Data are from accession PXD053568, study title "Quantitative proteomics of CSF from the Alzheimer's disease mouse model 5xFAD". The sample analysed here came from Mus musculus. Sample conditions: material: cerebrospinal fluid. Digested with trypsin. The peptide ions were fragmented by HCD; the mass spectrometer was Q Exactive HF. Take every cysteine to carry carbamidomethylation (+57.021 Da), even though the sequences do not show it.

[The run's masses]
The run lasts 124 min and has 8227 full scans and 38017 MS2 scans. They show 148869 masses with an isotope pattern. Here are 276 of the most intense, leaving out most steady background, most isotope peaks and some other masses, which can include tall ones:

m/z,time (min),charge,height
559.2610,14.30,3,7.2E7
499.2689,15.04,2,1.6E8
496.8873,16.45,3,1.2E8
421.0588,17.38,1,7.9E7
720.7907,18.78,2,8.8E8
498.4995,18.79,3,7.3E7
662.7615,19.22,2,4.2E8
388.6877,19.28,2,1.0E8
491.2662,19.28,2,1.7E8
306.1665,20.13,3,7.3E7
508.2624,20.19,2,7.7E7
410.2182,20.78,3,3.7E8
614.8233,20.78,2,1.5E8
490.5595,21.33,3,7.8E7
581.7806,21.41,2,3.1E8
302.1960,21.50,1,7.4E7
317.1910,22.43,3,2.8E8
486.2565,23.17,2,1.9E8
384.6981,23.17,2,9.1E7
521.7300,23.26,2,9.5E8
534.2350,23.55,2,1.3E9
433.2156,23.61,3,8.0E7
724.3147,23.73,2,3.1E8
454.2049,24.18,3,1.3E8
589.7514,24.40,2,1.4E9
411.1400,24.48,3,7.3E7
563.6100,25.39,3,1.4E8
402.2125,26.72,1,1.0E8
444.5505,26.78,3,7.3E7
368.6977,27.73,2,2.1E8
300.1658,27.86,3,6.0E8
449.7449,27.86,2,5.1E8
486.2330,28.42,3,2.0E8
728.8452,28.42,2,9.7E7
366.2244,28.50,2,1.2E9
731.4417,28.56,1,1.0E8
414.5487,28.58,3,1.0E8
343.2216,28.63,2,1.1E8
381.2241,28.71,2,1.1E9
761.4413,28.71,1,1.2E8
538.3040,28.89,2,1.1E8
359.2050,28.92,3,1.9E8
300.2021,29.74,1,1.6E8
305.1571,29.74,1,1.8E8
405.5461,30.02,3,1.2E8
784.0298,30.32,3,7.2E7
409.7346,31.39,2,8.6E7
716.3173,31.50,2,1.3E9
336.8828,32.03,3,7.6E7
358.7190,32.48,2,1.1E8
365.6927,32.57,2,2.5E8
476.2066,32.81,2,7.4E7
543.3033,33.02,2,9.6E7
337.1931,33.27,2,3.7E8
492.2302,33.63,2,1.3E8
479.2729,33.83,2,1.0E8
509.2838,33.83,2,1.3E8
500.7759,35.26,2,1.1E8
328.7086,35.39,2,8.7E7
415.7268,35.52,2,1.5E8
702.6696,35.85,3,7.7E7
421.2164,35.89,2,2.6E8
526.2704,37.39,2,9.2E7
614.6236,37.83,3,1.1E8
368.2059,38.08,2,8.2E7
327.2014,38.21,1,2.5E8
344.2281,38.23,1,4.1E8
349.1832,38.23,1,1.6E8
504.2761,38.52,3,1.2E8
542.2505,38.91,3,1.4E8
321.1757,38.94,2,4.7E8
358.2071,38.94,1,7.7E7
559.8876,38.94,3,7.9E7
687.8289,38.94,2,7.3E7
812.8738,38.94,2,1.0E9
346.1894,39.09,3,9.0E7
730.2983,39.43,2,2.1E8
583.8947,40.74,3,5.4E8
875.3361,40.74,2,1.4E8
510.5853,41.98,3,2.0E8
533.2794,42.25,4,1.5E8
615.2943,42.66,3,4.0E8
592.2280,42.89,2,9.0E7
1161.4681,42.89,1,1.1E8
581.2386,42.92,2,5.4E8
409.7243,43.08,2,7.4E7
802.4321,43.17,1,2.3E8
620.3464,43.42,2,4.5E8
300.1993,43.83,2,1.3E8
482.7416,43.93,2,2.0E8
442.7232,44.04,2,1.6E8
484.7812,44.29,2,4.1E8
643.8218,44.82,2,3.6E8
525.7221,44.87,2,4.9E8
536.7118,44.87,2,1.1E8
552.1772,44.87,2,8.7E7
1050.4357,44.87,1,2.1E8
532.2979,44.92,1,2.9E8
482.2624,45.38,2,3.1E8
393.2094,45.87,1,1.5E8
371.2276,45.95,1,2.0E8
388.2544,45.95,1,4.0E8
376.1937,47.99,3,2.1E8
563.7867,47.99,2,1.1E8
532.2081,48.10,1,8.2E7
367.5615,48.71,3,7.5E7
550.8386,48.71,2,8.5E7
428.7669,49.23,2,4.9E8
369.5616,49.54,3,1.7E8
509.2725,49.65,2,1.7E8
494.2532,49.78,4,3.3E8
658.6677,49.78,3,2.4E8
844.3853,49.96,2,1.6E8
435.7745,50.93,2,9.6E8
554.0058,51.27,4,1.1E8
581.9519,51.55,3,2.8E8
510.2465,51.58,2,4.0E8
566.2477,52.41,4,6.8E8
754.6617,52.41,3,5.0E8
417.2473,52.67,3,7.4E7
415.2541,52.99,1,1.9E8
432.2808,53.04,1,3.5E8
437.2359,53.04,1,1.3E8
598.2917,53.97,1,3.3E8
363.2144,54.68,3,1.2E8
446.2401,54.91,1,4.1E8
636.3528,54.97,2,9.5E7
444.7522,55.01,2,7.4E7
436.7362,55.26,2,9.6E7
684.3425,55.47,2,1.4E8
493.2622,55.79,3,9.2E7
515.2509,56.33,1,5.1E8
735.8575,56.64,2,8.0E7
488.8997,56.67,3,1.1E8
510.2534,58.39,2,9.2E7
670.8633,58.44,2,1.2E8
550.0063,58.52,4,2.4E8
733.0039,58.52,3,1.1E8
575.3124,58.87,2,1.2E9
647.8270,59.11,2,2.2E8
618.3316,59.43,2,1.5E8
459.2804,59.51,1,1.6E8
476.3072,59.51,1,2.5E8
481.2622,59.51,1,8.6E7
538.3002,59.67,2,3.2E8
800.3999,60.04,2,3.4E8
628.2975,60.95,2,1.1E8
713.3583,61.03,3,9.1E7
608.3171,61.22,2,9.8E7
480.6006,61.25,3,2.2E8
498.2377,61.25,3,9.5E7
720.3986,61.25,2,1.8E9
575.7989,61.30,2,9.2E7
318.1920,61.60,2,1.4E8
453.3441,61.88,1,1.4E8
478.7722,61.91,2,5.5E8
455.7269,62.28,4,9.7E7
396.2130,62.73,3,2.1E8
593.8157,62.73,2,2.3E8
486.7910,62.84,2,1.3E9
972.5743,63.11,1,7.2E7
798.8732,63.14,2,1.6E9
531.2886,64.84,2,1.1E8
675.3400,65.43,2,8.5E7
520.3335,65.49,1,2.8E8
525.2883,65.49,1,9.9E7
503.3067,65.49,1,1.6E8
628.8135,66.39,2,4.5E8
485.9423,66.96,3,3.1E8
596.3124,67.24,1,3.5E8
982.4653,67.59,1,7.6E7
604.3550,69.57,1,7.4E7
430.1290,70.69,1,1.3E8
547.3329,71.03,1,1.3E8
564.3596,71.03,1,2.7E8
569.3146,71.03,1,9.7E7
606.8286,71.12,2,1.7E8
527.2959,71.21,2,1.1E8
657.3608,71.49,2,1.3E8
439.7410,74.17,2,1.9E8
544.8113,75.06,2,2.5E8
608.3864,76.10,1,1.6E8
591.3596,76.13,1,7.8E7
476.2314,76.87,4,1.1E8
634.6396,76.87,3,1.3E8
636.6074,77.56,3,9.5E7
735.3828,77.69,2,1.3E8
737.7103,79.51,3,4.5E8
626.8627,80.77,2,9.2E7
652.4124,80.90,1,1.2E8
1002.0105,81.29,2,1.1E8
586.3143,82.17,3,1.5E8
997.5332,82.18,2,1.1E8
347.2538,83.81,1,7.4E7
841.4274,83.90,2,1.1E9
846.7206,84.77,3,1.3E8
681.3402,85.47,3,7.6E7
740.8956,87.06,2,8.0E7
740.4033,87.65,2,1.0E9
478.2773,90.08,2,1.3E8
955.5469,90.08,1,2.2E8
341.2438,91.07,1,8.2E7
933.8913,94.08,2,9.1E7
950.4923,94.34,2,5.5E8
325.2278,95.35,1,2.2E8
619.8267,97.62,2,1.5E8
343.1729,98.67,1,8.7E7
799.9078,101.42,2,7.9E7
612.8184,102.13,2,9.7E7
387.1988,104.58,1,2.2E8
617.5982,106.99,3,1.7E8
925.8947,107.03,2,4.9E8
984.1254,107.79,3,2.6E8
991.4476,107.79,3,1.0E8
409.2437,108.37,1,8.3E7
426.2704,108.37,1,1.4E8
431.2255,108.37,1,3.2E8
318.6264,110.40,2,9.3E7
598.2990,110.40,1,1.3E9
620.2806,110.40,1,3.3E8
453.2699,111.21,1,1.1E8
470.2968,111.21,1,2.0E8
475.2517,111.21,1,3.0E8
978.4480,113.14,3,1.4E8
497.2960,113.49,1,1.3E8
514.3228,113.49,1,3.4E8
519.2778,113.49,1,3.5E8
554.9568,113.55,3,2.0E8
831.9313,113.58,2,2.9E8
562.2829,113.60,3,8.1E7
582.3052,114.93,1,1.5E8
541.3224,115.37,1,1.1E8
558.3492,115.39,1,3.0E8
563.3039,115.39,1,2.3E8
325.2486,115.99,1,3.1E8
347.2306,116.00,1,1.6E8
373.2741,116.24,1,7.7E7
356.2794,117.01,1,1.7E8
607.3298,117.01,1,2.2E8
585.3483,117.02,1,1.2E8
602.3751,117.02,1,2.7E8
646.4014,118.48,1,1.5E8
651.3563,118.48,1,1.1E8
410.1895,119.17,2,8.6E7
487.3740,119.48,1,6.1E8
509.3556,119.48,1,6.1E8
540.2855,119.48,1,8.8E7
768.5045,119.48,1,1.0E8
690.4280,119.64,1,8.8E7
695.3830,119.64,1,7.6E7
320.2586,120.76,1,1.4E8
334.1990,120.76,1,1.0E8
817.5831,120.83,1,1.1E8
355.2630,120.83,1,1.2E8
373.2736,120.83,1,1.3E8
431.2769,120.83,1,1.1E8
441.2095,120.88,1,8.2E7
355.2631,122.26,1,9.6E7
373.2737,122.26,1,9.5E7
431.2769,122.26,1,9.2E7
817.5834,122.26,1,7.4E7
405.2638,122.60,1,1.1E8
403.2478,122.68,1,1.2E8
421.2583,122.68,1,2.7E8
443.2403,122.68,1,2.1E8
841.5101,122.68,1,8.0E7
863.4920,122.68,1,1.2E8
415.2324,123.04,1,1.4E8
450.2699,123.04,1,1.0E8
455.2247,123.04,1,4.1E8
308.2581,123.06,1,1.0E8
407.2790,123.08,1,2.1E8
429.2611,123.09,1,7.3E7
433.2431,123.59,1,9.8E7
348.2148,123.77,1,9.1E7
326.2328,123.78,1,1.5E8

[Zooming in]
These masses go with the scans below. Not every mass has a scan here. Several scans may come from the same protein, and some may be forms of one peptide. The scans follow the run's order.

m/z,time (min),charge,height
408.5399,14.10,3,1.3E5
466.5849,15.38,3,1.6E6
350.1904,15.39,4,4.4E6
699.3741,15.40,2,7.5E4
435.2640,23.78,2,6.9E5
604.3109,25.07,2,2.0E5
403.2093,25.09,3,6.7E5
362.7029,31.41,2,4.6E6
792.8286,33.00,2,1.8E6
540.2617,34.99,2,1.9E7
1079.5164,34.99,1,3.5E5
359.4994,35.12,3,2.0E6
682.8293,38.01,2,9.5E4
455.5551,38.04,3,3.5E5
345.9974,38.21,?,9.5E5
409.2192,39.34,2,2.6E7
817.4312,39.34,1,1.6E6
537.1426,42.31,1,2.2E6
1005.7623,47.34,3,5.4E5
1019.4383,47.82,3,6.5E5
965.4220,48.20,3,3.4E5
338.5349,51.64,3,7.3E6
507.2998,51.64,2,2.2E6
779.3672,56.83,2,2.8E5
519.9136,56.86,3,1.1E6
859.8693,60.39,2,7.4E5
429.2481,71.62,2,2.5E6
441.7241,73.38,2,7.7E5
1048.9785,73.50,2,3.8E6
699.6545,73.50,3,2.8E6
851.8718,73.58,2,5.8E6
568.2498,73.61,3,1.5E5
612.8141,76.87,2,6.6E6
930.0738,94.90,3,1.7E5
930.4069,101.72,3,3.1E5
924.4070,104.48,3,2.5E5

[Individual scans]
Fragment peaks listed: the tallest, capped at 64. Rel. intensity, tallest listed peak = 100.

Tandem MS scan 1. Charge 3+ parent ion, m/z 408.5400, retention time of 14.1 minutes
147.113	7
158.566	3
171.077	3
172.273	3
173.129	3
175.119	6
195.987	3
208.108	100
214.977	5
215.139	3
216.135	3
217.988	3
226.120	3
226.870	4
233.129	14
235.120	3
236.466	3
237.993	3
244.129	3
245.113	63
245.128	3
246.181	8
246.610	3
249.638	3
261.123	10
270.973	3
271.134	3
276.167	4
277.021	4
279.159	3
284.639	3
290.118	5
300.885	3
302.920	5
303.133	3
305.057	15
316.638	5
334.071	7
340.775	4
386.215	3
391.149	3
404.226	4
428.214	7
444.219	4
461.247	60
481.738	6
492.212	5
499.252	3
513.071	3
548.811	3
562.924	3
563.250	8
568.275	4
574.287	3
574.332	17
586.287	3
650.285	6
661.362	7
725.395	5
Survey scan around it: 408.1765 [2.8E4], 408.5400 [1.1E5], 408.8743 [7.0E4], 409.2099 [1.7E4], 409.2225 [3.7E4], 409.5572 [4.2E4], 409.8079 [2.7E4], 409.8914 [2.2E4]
Hits:
  KDTM(ox)ASIGQTR (prob. 99%)
Protein: Complement C4-B (C4b, P01029)
Explained peaks: 175.119: y1, 276.167: y2, 404.226: y3, 461.247: y4, 574.332: y5, 661.362: y6, 244.129: b2, 492.212: b4, 246.610: b4²⁺, 563.250: b5, 650.285: b6, 386.215: y3-H2O, 444.219: y4-NH3, 279.159: y5-NH3²⁺, 481.738: y9-H2O²⁺, 226.120: b2-H2O, 428.214: b4-CH4SO, 499.252: b5-CH4SO, 586.287: b6-CH4SO, 316.638: b6-H2O²⁺, 216.135: a2

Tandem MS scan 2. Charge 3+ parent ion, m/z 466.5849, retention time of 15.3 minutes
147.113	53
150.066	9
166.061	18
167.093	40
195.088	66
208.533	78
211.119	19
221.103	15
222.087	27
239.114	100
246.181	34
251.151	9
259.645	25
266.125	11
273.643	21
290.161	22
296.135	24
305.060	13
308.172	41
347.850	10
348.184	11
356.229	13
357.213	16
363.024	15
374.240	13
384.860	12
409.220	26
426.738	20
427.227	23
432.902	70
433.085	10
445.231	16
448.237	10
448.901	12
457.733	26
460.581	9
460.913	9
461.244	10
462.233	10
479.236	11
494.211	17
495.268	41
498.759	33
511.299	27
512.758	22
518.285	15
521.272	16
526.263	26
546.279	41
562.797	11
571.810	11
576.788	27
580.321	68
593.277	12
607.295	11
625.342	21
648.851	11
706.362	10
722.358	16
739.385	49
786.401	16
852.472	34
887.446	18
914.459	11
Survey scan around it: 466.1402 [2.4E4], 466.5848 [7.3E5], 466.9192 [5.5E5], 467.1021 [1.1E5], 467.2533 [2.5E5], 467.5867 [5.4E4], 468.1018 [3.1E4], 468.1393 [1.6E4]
Hits:
  THGLHLNNHQVK (prob. 99%)
Protein: Complement C4-B (C4b, P01029)
Explained peaks: 147.113: y1, 246.181: y2, 374.240: y3, 511.299: y4, 625.342: y5, 739.385: y6, 852.472: y7, 426.738: y7²⁺, 495.268: y8²⁺, 580.321: y10²⁺, 648.851: y11²⁺, 432.902: y11³⁺, 239.114: b2, 296.135: b3, 409.220: b4, 546.279: b5, 273.643: b5²⁺, 887.446: b8, 512.758: b9²⁺, 576.788: b10²⁺, 356.229: y3-H2O, 357.213: y3-NH3, 722.358: y6-NH3, 571.810: y10-NH3²⁺, 221.103: b2-H2O, 211.119: a2, 518.285: a5, 460.581: prec-H2O³⁺, 460.913: prec-NH3³⁺, 167.093: int. HG-CO, 195.088: int. HG, 251.151: int. LH, 266.125: int. HQ, 308.172: int. HGL, 445.231: int. HGLH, 479.236: int. HLNN, 494.211: int. NNHQ, 461.244: prec-NH3³⁺ M+1

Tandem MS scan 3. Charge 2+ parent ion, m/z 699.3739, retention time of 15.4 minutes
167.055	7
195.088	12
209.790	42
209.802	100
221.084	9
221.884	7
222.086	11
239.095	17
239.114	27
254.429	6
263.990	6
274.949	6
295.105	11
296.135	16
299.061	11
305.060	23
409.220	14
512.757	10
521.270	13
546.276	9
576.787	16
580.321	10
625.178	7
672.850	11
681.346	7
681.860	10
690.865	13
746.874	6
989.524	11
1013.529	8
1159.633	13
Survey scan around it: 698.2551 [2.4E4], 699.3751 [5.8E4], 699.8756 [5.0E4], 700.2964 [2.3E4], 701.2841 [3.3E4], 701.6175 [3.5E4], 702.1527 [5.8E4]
The same neutral mass as scan 2, at another charge and at about the same time. Recurring here: that scan's b2, b3, b4, b5, b9²⁺, b10²⁺ and y10²⁺.
Hits:
  THGLHLNNHQVK (prob. 99%)
Protein: Complement C4-B (C4b, P01029)
Explained peaks: 989.524: y8, 1159.633: y10, 580.321: y10²⁺, 239.114: b2, 296.135: b3, 409.220: b4, 546.276: b5, 512.757: b9²⁺, 576.787: b10²⁺, 690.865: prec-NH3²⁺

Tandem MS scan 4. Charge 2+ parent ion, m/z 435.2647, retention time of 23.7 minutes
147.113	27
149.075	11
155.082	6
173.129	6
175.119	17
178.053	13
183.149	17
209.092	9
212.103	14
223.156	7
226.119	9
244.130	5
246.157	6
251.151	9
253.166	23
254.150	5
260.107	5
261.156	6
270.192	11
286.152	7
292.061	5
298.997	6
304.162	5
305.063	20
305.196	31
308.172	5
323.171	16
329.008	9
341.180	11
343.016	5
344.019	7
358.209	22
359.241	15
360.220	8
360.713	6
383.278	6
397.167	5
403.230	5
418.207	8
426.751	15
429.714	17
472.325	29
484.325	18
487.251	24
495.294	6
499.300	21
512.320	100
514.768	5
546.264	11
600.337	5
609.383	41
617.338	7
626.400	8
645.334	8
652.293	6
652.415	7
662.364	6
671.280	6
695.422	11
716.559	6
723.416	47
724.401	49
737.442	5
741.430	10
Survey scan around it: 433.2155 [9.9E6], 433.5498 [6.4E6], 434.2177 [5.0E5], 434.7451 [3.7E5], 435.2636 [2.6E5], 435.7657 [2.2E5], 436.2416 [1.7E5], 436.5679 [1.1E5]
Hits:
  LRLEPNK (prob. 98%)
Protein: Complement C4-B (C4b, P01029) (or a close relative)
Explained peaks: 147.113: y1, 261.156: y2, 358.209: y3, 487.251: y4, 244.130: y4²⁺, 600.337: y5, 270.192: b2, 383.278: b3, 512.320: b4, 723.416: b6, 341.180: y3-NH3, 253.166: b2-NH3, 495.294: b4-NH3, 484.325: a4, 695.422: a6, 426.751: prec-NH3²⁺, 212.103: int. PN

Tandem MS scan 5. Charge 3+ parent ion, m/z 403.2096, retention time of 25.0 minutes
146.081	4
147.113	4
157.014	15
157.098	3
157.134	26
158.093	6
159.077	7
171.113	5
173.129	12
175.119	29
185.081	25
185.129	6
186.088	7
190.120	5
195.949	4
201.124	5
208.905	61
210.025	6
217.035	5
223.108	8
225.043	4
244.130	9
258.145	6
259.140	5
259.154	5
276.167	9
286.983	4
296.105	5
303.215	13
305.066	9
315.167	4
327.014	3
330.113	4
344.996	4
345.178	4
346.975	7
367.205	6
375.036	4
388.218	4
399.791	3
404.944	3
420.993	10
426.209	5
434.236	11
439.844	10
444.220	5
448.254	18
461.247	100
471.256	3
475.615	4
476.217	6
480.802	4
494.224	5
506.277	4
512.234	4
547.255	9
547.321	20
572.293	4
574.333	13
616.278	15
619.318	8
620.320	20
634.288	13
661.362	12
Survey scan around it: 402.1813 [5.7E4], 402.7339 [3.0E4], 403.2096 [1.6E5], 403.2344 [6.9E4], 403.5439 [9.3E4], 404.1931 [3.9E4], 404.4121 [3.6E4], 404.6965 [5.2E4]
Against scan 1, the neutral mass is about 15.99 Da lighter. Shared peaks include scan 1's b2, y1, y2, y4, y5 and y6. Shifted by that mass: that scan's b4 to 476.217, b5 to 547.255, b6 to 634.288.
Hits:
  KDTMASIGQTR (prob. 99%)
Protein: Complement C4-B (C4b, P01029)
Explained peaks: 175.119: y1, 276.167: y2, 461.247: y4, 574.333: y5, 661.362: y6, 244.130: b2, 345.178: b3, 476.217: b4, 547.255: b5, 634.288: b6, 158.093: y1-NH3, 259.140: y2-NH3, 444.220: y4-NH3, 616.278: b6-H2O, 258.145: int. SIG

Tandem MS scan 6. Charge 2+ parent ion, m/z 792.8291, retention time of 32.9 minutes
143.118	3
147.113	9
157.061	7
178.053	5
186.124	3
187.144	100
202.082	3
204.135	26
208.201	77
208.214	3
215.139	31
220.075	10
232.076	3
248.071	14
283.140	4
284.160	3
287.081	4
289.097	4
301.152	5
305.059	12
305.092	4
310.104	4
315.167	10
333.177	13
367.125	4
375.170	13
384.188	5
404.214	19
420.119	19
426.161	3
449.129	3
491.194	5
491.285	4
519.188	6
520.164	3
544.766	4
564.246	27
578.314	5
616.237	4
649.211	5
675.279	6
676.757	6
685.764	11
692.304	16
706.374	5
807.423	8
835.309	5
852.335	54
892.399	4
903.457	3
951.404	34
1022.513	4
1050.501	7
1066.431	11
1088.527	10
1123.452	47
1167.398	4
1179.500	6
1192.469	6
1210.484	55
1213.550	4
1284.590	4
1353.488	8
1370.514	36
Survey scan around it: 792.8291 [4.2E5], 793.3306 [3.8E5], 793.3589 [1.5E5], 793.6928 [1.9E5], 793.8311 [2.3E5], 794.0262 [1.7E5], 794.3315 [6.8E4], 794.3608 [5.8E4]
Hits:
  TLCSGDVCQCAEGK (prob. 99%)
Protein: Complement C4-B (C4b, P01029) (or a close relative)
Explained peaks: 147.113: y1, 204.135: y2, 333.177: y3, 404.214: y4, 564.246: y5, 692.304: y6, 852.335: y7, 951.404: y8, 1066.431: y9, 1123.452: y10, 1210.484: y11, 1370.514: y12, 685.764: y12²⁺, 215.139: b2, 375.170: b3, 186.124: y2-H2O, 315.167: y3-H2O, 675.279: y6-NH3, 835.309: y7-NH3, 1192.469: y11-H2O, 1353.488: y12-NH3, 676.757: y12-H2O²⁺, 616.237: b6-H2O, 187.144: a2, 220.075: int. CS-CO, 232.076: int. CA, 248.071: int. CS, 287.081: int. CSG-H2O, 289.097: int. CQ, 305.092: int. CSG, 420.119: int. CSGD, 449.129: int. CQC, 520.164: int. CQCA

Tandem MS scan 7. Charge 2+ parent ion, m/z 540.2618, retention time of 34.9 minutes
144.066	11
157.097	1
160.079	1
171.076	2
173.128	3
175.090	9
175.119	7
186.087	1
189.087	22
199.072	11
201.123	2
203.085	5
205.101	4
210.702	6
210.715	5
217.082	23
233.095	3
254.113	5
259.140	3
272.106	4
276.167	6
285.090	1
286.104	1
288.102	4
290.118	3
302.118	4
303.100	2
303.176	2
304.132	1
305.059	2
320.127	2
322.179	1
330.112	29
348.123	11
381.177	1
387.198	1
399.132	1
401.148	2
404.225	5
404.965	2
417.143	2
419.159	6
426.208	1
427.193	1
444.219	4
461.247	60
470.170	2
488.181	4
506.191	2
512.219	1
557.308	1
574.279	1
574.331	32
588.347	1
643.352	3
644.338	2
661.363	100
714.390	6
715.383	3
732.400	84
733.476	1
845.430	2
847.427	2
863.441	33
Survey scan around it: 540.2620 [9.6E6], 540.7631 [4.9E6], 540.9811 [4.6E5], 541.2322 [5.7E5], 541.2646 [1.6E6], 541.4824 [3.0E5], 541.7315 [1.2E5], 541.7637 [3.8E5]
Compared with scan 5, this peptide measures about 128.10 Da lighter. Recurring here: that scan's y1, y2, y4, y5 and y6. Shifted by that mass: that scan's b3 to 217.082 (b2 here), b4 to 348.123 (b3 here), b5 to 419.159 (b4 here), b6 to 506.191 (b5 here).
Hits:
  DTMASIGQTR (prob. 99%)
Protein: Complement C4-B (C4b, P01029) (or a close relative)
Explained peaks: 175.119: y1, 276.167: y2, 404.225: y3, 461.247: y4, 574.331: y5, 661.363: y6, 732.400: y7, 863.441: y8, 217.082: b2, 348.123: b3, 419.159: b4, 506.191: b5, 259.140: y2-NH3, 387.198: y3-NH3, 444.219: y4-NH3, 557.308: y5-NH3, 643.352: y6-H2O, 644.338: y6-NH3, 322.179: y6-H2O²⁺, 714.390: y7-H2O, 845.430: y8-H2O, 199.072: b2-H2O, 330.112: b3-H2O, 401.148: b4-H2O, 488.181: b5-H2O, 189.087: a2, 320.127: a3, 173.128: int. SI-CO, 175.090: int. MA-CO, 186.087: int. GQ, 201.123: int. SI, 203.085: int. MA, 205.101: int. TM-CO, 233.095: int. TM, 272.106: int. MAS-H2O, 290.118: int. MAS, 304.132: int. TMA

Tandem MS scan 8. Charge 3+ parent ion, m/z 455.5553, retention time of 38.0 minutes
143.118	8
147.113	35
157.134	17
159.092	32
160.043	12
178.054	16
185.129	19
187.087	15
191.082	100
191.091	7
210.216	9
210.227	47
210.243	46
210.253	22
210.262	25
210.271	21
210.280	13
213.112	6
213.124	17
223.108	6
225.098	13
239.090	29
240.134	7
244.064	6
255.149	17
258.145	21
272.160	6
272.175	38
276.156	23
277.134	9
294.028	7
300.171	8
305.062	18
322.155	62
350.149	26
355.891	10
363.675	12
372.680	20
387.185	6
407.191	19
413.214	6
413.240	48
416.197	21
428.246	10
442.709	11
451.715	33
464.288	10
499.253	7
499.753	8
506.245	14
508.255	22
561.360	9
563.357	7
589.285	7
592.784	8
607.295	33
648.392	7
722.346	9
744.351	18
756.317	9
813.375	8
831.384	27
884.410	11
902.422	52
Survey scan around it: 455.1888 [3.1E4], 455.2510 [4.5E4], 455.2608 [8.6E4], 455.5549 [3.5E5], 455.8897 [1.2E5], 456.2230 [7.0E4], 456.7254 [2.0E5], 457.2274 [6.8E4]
Hits:
  YWIASHTTEEK (prob. 99%)
Protein: Complement C4-B (C4b, P01029) (or a close relative)
Explained peaks: 147.113: y1, 276.156: y2, 506.245: y4, 607.295: y5, 744.351: y6, 372.680: y6²⁺, 831.384: y7, 416.197: y7²⁺, 902.422: y8, 451.715: y8²⁺, 508.255: y9²⁺, 350.149: b2, 258.145: y2-H2O, 387.185: y3-H2O, 589.285: y5-H2O, 363.675: y6-H2O²⁺, 813.375: y7-H2O, 407.191: y7-H2O²⁺, 884.410: y8-H2O, 442.709: y8-H2O²⁺, 499.253: y9-H2O²⁺, 592.784: y10-NH3²⁺, 322.155: a2, 157.134: int. IA-CO, 185.129: int. IA, 225.098: int. SH, 272.160: int. IAS, 272.175: int. WI-CO, 300.171: int. WI, 159.092: immonium W, 499.753: y9-H2O²⁺ M+1

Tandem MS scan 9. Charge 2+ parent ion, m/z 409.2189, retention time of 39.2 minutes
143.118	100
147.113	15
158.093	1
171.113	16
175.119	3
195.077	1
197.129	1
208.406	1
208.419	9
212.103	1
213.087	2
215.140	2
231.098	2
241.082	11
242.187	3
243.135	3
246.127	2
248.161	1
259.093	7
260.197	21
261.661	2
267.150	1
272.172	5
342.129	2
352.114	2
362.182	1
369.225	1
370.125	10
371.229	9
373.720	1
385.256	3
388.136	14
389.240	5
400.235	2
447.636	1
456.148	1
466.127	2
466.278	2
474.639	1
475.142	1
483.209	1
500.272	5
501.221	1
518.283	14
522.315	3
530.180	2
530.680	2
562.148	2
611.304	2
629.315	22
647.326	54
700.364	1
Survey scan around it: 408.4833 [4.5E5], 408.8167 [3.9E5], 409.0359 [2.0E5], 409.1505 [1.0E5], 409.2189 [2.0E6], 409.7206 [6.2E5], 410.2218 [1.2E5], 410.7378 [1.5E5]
Hits:
  GLEEELK (prob. 95%)
Protein: Complement C4-B (C4b, P01029) (or a close relative)
Explained peaks: 147.113: y1, 260.197: y2, 389.240: y3, 518.283: y4, 647.326: y5, 171.113: b2, 242.187: y2-H2O, 371.229: y3-H2O, 500.272: y4-H2O, 629.315: y5-H2O, 143.118: a2, 215.140: int. LE-CO, 231.098: int. EE-CO, 241.082: int. EE-H2O, 243.135: int. LE, 259.093: int. EE, 370.125: int. EEE-H2O, 388.136: int. EEE, 501.221: int. LEEE

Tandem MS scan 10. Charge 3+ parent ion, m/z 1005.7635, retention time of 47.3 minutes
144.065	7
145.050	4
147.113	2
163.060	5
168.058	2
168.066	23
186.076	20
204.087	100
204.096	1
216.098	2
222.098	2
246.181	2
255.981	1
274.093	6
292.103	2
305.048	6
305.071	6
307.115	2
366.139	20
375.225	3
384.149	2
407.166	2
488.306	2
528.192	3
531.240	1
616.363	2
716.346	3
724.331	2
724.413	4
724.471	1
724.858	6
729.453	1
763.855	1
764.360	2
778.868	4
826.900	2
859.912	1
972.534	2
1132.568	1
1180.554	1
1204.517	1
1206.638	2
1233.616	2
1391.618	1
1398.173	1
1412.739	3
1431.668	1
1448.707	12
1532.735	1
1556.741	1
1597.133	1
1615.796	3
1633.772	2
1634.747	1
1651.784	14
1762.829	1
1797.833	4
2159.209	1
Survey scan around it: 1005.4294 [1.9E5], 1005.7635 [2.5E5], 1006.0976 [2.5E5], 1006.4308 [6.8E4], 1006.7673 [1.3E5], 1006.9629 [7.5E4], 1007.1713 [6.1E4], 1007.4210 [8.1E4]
Hits:
  NTTCQDLQIEVK plus an N-glycan near 1566 Da; its composition is open, taking the precursor as the M+1 isotope peak (prob. 90%)
Protein: Complement C4-B (C4b, P01029) (or a close relative)
Explained peaks: 147.113: y1, 246.181: y2, 375.225: y3, 488.306: y4, 616.363: y5, 729.453: y6, 972.534: y8, 1132.568: y9, 1233.616: y10, 216.098: b2, 144.065: oxonium HexNAc fragment, 168.066: oxonium HexNAc-2H2O, 186.076: oxonium HexNAc-H2O, 204.087: oxonium HexNAc, 366.139: oxonium HexHexNAc, 528.192: oxonium Hex2HexNAc, 724.858: Y0²⁺, 1448.707: Y0, 1651.784: Y1, 1797.833: Y1+Fuc

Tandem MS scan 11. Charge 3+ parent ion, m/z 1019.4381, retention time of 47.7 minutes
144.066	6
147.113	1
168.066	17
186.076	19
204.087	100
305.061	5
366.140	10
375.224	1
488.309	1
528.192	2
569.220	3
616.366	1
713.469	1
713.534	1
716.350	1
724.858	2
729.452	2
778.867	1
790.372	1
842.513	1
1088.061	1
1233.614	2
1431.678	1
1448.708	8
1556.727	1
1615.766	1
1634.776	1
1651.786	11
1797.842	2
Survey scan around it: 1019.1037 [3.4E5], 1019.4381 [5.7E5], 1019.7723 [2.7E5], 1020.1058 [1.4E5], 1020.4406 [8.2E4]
Hits:
  N(HexNAc4Hex4Fuc1)TTCQDLQIEVK isolated at M+1 (prob. 90%)
Protein: Complement C4-B (C4b, P01029) (or a close relative)
Explained peaks: 147.113: y1, 375.224: y3, 488.309: y4, 616.366: y5, 729.452: y6, 1233.614: y10, 144.066: oxonium HexNAc fragment, 168.066: oxonium HexNAc-2H2O, 186.076: oxonium HexNAc-H2O, 204.087: oxonium HexNAc, 366.140: oxonium HexHexNAc, 528.192: oxonium Hex2HexNAc, 724.858: Y0²⁺, 1448.708: Y0, 1651.786: Y1, 1797.842: Y1+Fuc

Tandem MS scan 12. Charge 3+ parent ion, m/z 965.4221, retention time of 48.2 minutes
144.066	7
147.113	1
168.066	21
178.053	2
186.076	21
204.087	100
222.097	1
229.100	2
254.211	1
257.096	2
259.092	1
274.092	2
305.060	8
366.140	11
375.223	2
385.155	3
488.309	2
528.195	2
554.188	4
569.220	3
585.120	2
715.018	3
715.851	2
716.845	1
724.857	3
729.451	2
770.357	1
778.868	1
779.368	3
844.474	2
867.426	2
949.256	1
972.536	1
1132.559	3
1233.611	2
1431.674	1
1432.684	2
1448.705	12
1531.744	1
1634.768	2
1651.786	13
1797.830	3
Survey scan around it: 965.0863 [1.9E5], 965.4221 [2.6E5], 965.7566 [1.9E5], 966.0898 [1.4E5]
Hits:
  N(HexNAc4Hex3Fuc1)TTCQDLQIEVK isolated at M+1 (prob. 90%)
Protein: Complement C4-B (C4b, P01029) (or a close relative)
Explained peaks: 147.113: y1, 375.223: y3, 488.309: y4, 729.451: y6, 844.474: y7, 972.536: y8, 1132.559: y9, 1233.611: y10, 144.066: oxonium HexNAc fragment, 168.066: oxonium HexNAc-2H2O, 186.076: oxonium HexNAc-H2O, 204.087: oxonium HexNAc, 366.140: oxonium HexHexNAc, 528.195: oxonium Hex2HexNAc, 724.857: Y0²⁺, 1448.705: Y0, 1651.786: Y1, 1797.830: Y1+Fuc

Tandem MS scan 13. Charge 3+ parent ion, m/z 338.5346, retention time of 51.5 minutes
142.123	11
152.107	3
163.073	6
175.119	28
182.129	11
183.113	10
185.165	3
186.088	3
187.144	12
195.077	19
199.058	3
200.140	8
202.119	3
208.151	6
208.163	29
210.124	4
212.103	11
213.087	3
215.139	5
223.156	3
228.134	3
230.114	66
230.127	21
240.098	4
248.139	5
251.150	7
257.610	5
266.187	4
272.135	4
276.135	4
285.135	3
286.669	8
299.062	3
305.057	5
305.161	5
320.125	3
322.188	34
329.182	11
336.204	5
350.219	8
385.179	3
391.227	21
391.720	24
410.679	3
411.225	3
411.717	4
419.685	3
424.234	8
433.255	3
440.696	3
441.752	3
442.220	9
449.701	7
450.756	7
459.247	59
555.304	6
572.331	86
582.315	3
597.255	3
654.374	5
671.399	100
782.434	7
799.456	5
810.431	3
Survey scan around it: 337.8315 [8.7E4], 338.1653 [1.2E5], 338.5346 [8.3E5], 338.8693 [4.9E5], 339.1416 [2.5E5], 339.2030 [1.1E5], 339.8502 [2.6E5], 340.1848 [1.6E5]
Hits:
  ITQVLHFR (prob. 99%)
Protein: Complement C4-B (C4b, P01029) (or a close relative)
Explained peaks: 175.119: y1, 322.188: y2, 459.247: y3, 230.127: y3²⁺, 572.331: y4, 286.669: y4²⁺, 671.399: y5, 336.204: y5²⁺, 799.456: y6, 450.756: y7²⁺, 215.139: b2, 305.161: y2-NH3, 442.220: y3-NH3, 555.304: y4-NH3, 654.374: y5-NH3, 782.434: y6-NH3, 391.720: y6-NH3²⁺, 441.752: y7-H2O²⁺, 187.144: a2, 200.140: int. QV-CO, 202.119: int. TQ-CO, 212.103: int. TQ-H2O, 223.156: int. LH-CO, 228.134: int. QV, 230.114: int. TQ, 251.150: int. LH, 285.135: int. HF, 329.182: int. TQV, 350.219: int. VLH

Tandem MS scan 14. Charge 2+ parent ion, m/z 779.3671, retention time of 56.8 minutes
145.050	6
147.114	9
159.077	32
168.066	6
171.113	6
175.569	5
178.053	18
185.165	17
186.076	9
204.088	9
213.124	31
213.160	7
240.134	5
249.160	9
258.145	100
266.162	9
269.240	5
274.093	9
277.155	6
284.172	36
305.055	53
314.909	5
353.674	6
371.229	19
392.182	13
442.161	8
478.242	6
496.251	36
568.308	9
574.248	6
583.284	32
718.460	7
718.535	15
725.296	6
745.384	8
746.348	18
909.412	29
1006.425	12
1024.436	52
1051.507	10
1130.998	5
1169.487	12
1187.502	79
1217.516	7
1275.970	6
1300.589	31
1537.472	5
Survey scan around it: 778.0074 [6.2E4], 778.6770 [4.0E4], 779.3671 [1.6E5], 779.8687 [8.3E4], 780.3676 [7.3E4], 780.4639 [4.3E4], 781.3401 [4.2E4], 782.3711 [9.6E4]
Hits:
  SAVLYDYYSPDHK (prob. 99%)
Protein: Complement C4-B (C4b, P01029) (or a close relative)
Explained peaks: 147.114: y1, 284.172: y2, 496.251: y4, 583.284: y5, 746.348: y6, 909.412: y7, 1024.436: y8, 1187.502: y9, 1300.589: y10, 159.077: b2, 258.145: b3, 371.229: b4, 266.162: y2-H2O, 478.242: y4-H2O, 1006.425: y8-H2O, 1169.487: y9-H2O, 240.134: b3-H2O, 171.113: int. AV, 185.165: int. VL-CO, 213.160: int. VL, 249.160: int. LY-CO, 277.155: int. LY, 392.182: int. LYD, 442.161: int. YDY

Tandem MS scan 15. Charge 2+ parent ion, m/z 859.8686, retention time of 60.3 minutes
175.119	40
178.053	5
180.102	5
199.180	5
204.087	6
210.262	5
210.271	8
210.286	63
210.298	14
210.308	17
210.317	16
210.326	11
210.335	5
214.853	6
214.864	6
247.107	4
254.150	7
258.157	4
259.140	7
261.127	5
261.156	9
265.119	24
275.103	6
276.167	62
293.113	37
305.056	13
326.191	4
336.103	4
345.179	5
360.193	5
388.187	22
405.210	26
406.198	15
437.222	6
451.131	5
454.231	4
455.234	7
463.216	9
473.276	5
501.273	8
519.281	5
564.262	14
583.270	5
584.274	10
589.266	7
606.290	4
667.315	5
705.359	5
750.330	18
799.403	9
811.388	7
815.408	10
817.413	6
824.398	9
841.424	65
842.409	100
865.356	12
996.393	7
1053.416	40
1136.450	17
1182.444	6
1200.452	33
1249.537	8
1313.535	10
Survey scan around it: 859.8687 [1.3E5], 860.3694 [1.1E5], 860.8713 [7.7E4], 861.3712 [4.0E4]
Hits:
  EYLIM(ox)GMDGETSDNK (prob. 99%)
Protein: Complement C4-B (C4b, P01029) (or a close relative)
Explained peaks: 261.156: y2, 463.216: y4, 564.262: y5, 750.330: y7, 865.356: y8, 996.393: y9, 1053.416: y10, 1200.452: y11, 1313.535: y12, 293.113: b2, 406.198: b3, 519.281: b4, 1136.450: y11-CH4SO, 1182.444: y11-H2O, 1249.537: y12-CH4SO, 275.103: b2-H2O, 388.187: b3-H2O, 501.273: b4-H2O, 265.119: a2, 336.103: int. M(ox)GM, 451.131: int. M(ox)GMD

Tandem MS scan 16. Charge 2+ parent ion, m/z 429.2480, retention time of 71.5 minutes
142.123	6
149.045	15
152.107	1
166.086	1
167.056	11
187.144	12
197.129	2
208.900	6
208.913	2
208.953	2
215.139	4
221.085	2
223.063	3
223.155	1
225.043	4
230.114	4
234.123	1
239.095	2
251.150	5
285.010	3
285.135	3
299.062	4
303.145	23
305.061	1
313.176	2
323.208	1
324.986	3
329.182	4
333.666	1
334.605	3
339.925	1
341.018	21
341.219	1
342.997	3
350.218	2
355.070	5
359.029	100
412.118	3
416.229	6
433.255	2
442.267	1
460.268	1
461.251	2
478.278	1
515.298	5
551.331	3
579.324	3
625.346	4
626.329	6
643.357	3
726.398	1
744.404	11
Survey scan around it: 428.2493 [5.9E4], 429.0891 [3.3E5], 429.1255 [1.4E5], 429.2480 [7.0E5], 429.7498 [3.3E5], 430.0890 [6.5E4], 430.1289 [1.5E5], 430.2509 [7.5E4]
Relative to scan 13, the neutral mass is about 156.10 Da lighter. The peaks in common include scan 13's b2. Shifted by that mass: that scan's y2 to 166.086 (y1 here), y3 to 303.145 (y2 here), y4 to 416.229 (y3 here), y5 to 515.298 (y4 here), y6 to 643.357 (y5 here).
Hits:
  ITQVLHF (prob. 99%)
Protein: Complement C4-B (C4b, P01029) (or a close relative)
Explained peaks: 166.086: y1, 303.145: y2, 416.229: y3, 515.298: y4, 643.357: y5, 744.404: y6, 215.139: b2, 442.267: b4, 285.135: y2-H2O, 626.329: y5-NH3, 726.398: y6-H2O, 197.129: b2-H2O, 187.144: a2, 329.182: int. TQV, 341.219: int. QVL, 350.218: int. VLH, 478.278: int. QVLH

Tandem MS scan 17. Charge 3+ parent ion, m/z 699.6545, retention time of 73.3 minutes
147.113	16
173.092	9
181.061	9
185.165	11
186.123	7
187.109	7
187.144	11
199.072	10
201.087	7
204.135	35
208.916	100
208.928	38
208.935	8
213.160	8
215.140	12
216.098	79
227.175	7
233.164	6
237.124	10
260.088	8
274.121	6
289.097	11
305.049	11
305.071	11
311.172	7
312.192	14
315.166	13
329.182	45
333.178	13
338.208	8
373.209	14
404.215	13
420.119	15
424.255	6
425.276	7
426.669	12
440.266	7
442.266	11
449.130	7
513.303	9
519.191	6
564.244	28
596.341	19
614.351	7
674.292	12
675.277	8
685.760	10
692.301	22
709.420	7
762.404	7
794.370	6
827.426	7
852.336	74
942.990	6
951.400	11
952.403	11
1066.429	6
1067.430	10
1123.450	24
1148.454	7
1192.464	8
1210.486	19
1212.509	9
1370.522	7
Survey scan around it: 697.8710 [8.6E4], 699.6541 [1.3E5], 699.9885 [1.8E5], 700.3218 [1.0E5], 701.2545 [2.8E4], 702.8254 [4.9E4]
Against scan 6, this peptide measures about 512.30 Da heavier. Recurring here: scan 6's y6, y7, y8, y9, y10, y11, y12 and y12²⁺.
Hits:
  SQLLATLCSGDVCQCAEGK (prob. 99%)
Protein: Complement C4-B (C4b, P01029) (or a close relative)
Explained peaks: 147.113: y1, 204.135: y2, 333.178: y3, 404.215: y4, 564.244: y5, 692.301: y6, 852.336: y7, 426.669: y7²⁺, 951.400: y8, 1066.429: y9, 1123.450: y10, 1210.486: y11, 1370.522: y12, 685.760: y12²⁺, 216.098: b2, 329.182: b3, 442.266: b4, 513.303: b5, 614.351: b6, 186.123: y2-H2O, 187.109: y2-NH3, 315.166: y3-H2O, 674.292: y6-H2O, 675.277: y6-NH3, 1192.464: y11-H2O, 199.072: b2-NH3, 311.172: b3-H2O, 424.255: b4-H2O, 596.341: b6-H2O, 709.420: b7-H2O, 173.092: int. AT, 187.144: int. TL-CO, 201.087: int. AE, 215.140: int. TL, 227.175: int. LL, 260.088: int. SGD, 274.121: int. LC, 289.097: int. CQ, 420.119: int. CSGD, 449.130: int. CQC, 952.403: y8 M+1

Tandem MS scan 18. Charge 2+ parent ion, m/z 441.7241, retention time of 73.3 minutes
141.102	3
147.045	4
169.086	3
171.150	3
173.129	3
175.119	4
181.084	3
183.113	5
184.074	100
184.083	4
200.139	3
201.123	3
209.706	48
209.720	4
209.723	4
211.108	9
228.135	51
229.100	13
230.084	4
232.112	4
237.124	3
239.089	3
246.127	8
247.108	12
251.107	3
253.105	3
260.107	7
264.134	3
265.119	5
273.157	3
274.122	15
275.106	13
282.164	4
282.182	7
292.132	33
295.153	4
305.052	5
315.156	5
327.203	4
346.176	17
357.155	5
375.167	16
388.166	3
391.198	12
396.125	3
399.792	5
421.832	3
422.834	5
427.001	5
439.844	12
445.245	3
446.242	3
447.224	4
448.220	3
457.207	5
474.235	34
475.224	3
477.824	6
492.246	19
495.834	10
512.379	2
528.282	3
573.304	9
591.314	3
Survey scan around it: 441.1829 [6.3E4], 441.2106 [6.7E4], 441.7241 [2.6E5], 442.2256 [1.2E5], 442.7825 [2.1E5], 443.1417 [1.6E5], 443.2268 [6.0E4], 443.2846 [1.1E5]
Hits:
  VQYTVCI (prob. 80%)
Protein: Complement C4-B (C4b, P01029), if the peptide is right
Explained peaks: 292.132: y2, 228.135: b2, 391.198: b3, 492.246: b4, 591.314: b5, 274.122: y2-H2O, 211.108: b2-NH3, 474.235: b4-H2O, 475.224: b4-NH3, 573.304: b5-H2O, 200.139: a2

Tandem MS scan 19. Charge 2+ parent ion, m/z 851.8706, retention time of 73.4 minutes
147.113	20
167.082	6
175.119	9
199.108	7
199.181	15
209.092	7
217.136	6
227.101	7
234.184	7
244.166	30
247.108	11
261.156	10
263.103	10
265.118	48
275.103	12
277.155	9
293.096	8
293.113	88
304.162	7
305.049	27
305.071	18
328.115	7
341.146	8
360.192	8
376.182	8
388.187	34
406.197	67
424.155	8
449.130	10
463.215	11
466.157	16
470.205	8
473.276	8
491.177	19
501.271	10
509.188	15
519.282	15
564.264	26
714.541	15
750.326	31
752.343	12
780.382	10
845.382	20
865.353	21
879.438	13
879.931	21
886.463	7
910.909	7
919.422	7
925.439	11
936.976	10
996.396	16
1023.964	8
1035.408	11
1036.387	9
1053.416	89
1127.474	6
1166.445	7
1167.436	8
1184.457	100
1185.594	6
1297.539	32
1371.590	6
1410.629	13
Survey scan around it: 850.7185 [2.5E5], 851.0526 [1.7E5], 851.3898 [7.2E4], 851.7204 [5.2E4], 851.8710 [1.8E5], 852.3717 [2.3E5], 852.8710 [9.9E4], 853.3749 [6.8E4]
Relative to scan 15, this peptide measures about 16.00 Da lighter. Recurring here: that scan's b4, y2, y4, y5, y7, y8, y9 and y10. Moved by the same mass: scan 15's y11 to 1184.457, y12 to 1297.539.
Hits:
  EYLIMGMDGETSDNK (prob. 99%)
Protein: Complement C4-B (C4b, P01029) (or a close relative)
Explained peaks: 147.113: y1, 261.156: y2, 376.182: y3, 463.215: y4, 564.264: y5, 750.326: y7, 865.353: y8, 996.396: y9, 1053.416: y10, 1184.457: y11, 1297.539: y12, 1410.629: y13, 293.113: b2, 406.197: b3, 519.282: b4, 1035.408: y10-H2O, 1036.387: y10-NH3, 1166.445: y11-H2O, 1167.436: y11-NH3, 275.103: b2-H2O, 388.187: b3-H2O, 501.271: b4-H2O, 265.118: a2, 277.155: int. YL

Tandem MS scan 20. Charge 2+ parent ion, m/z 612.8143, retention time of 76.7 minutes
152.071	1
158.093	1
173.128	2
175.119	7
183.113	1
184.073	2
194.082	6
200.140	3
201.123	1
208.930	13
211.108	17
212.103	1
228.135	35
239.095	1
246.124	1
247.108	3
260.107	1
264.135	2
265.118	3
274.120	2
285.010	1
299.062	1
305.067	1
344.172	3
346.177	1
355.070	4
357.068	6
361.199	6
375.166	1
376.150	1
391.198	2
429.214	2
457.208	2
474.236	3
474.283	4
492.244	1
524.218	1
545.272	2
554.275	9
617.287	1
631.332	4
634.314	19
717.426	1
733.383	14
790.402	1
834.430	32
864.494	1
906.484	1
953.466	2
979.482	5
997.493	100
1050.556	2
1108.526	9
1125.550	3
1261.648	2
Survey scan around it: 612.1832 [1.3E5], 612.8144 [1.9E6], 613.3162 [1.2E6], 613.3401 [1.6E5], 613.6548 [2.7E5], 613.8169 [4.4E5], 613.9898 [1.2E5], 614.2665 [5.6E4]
Hits:
  VQYTVCIWR (prob. 99%)
Protein: Complement C4-B (C4b, P01029)
Explained peaks: 175.119: y1, 361.199: y2, 474.283: y3, 634.314: y4, 733.383: y5, 834.430: y6, 997.493: y7, 1125.550: y8, 228.135: b2, 391.198: b3, 492.244: b4, 158.093: y1-NH3, 344.172: y2-NH3, 617.287: y4-NH3, 979.482: y7-H2O, 1108.526: y8-NH3, 554.275: y8-H2O²⁺, 211.108: b2-NH3, 474.236: b4-H2O, 200.140: a2, 173.128: int. TV-CO, 183.113: int. TV-H2O, 201.123: int. TV, 247.108: int. YT-H2O, 260.107: int. VC, 265.118: int. YT, 274.120: int. CI, 524.218: int. YTVC

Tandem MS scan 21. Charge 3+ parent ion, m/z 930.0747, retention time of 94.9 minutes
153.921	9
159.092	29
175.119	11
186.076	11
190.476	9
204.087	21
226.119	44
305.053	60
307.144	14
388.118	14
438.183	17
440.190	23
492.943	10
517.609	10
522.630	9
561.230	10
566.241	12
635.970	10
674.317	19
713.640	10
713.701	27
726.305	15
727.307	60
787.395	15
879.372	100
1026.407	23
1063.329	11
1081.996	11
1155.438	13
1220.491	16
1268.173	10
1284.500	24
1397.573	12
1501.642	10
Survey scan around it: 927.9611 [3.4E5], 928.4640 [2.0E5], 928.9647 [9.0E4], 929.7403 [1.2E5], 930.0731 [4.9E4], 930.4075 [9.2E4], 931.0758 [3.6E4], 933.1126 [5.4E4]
Hits:
  GDPQYLLDSNTWIEEM(ox)PSEQMCK isolated at M+1 (prob. 98%)
Protein: Complement C4-B (C4b, P01029) (or a close relative)
Explained peaks: 307.144: y2, 438.183: y3, 566.241: y4, 879.372: y7, 440.190: y7²⁺, 1026.407: y8, 1155.438: y9, 1284.500: y10, 1397.573: y11, 561.230: b5, 674.317: b6, 787.395: b7, 1220.491: y10-CH4SO, 226.119: int. PQ, 159.092: immonium W

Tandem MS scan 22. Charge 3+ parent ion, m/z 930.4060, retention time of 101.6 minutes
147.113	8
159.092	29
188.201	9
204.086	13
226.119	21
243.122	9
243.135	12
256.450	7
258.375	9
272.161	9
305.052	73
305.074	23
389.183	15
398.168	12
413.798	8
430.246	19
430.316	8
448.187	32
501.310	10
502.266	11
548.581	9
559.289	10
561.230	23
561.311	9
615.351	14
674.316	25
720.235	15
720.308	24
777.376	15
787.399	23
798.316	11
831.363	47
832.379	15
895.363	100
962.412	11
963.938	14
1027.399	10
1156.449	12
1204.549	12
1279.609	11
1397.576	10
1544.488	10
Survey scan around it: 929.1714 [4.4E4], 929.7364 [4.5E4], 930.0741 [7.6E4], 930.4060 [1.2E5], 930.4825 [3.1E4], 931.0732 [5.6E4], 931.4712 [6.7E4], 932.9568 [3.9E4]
Hits:
  GDPQYLLDSNTWIEEMPSEQM(ox)CK isolated at M+2 (prob. 90%)
Protein: Complement C4-B (C4b, P01029) (or a close relative)
Explained peaks: 147.113: y1, 798.316: y6, 895.363: y7, 448.187: y7²⁺, 1397.576: y11, 398.168: b4, 561.230: b5, 674.316: b6, 787.399: b7, 1204.549: b11, 831.363: y7-CH4SO, 962.412: y8-CH4SO, 389.183: int. PQY, 502.266: int. PQYL, 615.351: int. PQYLL, 159.092: immonium W

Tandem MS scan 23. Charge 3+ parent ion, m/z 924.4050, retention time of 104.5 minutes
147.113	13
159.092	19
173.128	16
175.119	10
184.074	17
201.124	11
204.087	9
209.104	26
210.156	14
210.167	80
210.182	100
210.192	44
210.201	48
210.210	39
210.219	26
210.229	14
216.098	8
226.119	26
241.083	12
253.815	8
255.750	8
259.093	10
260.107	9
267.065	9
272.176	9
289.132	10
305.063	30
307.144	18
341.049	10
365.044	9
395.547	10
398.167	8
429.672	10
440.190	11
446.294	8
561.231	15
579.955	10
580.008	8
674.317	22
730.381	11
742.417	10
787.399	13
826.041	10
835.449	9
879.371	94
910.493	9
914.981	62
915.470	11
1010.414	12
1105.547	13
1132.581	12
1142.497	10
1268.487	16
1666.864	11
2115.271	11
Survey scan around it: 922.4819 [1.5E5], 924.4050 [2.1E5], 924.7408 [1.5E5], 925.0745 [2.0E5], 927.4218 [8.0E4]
Hits:
  GDPQYLLDSNTWIEEMPSEQMCK (prob. 90%)
Protein: Complement C4-B (C4b, P01029) (or a close relative)
Explained peaks: 147.113: y1, 307.144: y2, 879.371: y7, 440.190: y7²⁺, 1010.414: y8, 1268.487: y10, 398.167: b4, 561.231: b5, 674.317: b6, 787.399: b7, 289.132: y2-H2O, 730.381: int. PQYLLD, 159.092: immonium W

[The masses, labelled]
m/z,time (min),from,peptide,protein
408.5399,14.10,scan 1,KDTM(ox)ASIGQTR,C4b
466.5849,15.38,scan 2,THGLHLNNHQVK,C4b
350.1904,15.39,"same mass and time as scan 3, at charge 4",THGLHLNNHQVK,C4b
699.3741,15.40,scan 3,THGLHLNNHQVK,C4b
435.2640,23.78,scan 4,LRLEPNK,C4b (or a close relative)
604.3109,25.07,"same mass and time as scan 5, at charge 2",KDTMASIGQTR,C4b
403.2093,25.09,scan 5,KDTMASIGQTR,C4b
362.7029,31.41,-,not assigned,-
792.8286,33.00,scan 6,TLCSGDVCQCAEGK,C4b (or a close relative)
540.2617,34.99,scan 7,DTMASIGQTR,C4b (or a close relative)
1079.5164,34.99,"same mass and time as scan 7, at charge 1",DTMASIGQTR,C4b (or a close relative)
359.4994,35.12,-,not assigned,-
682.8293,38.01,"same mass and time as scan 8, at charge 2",YWIASHTTEEK,C4b (or a close relative)
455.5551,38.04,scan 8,YWIASHTTEEK,C4b (or a close relative)
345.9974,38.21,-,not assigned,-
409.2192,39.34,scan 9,GLEEELK,C4b (or a close relative)
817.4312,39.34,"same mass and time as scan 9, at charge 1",GLEEELK,C4b (or a close relative)
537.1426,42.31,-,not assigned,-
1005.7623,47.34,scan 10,"NTTCQDLQIEVK carrying about 1566 Da of N-glycan of unsettled composition, taking the precursor as the M+1 isotope peak",C4b (or a close relative)
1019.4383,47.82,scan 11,N(HexNAc4Hex4Fuc1)TTCQDLQIEVK isolated at M+1,C4b (or a close relative)
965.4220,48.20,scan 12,N(HexNAc4Hex3Fuc1)TTCQDLQIEVK isolated at M+1,C4b (or a close relative)
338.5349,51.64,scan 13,ITQVLHFR,C4b (or a close relative)
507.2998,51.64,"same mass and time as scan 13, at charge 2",ITQVLHFR,C4b (or a close relative)
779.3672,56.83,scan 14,SAVLYDYYSPDHK,C4b (or a close relative)
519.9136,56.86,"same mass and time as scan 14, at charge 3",SAVLYDYYSPDHK,C4b (or a close relative)
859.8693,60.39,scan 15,EYLIM(ox)GMDGETSDNK,C4b (or a close relative)
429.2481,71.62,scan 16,ITQVLHF,C4b (or a close relative)
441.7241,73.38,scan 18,VQYTVCI (uncertain),"C4b, if the peptide is right"
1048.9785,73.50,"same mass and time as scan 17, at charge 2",SQLLATLCSGDVCQCAEGK,C4b (or a close relative)
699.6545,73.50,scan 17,SQLLATLCSGDVCQCAEGK,C4b (or a close relative)
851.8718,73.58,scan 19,EYLIMGMDGETSDNK,C4b (or a close relative)
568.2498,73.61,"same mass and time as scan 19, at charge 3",EYLIMGMDGETSDNK,C4b (or a close relative)
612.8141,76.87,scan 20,VQYTVCIWR,C4b
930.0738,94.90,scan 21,GDPQYLLDSNTWIEEM(ox)PSEQMCK isolated at M+1,C4b (or a close relative)
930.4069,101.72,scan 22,GDPQYLLDSNTWIEEMPSEQM(ox)CK isolated at M+2,C4b (or a close relative)
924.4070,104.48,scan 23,GDPQYLLDSNTWIEEMPSEQMCK,C4b (or a close relative)

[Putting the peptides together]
- Scans 1, 2, 3, 4, 5, 6, 7, 8, 9, 10, 11, 12, 13, 14, 15, 16, 17, 19, 20, 21, 22 and 23: 15 peptides of Complement C4-B (C4b, P01029). These scans cover residues 1311-1321, 1337-1355, 1387-1398, 1460-1468, 1547-1559, 1570-1588, 1641-1659 and 1669-1713 of its 1738 residues. 12 of the peptides could also come from a close relative. Scan 18 may belong here too.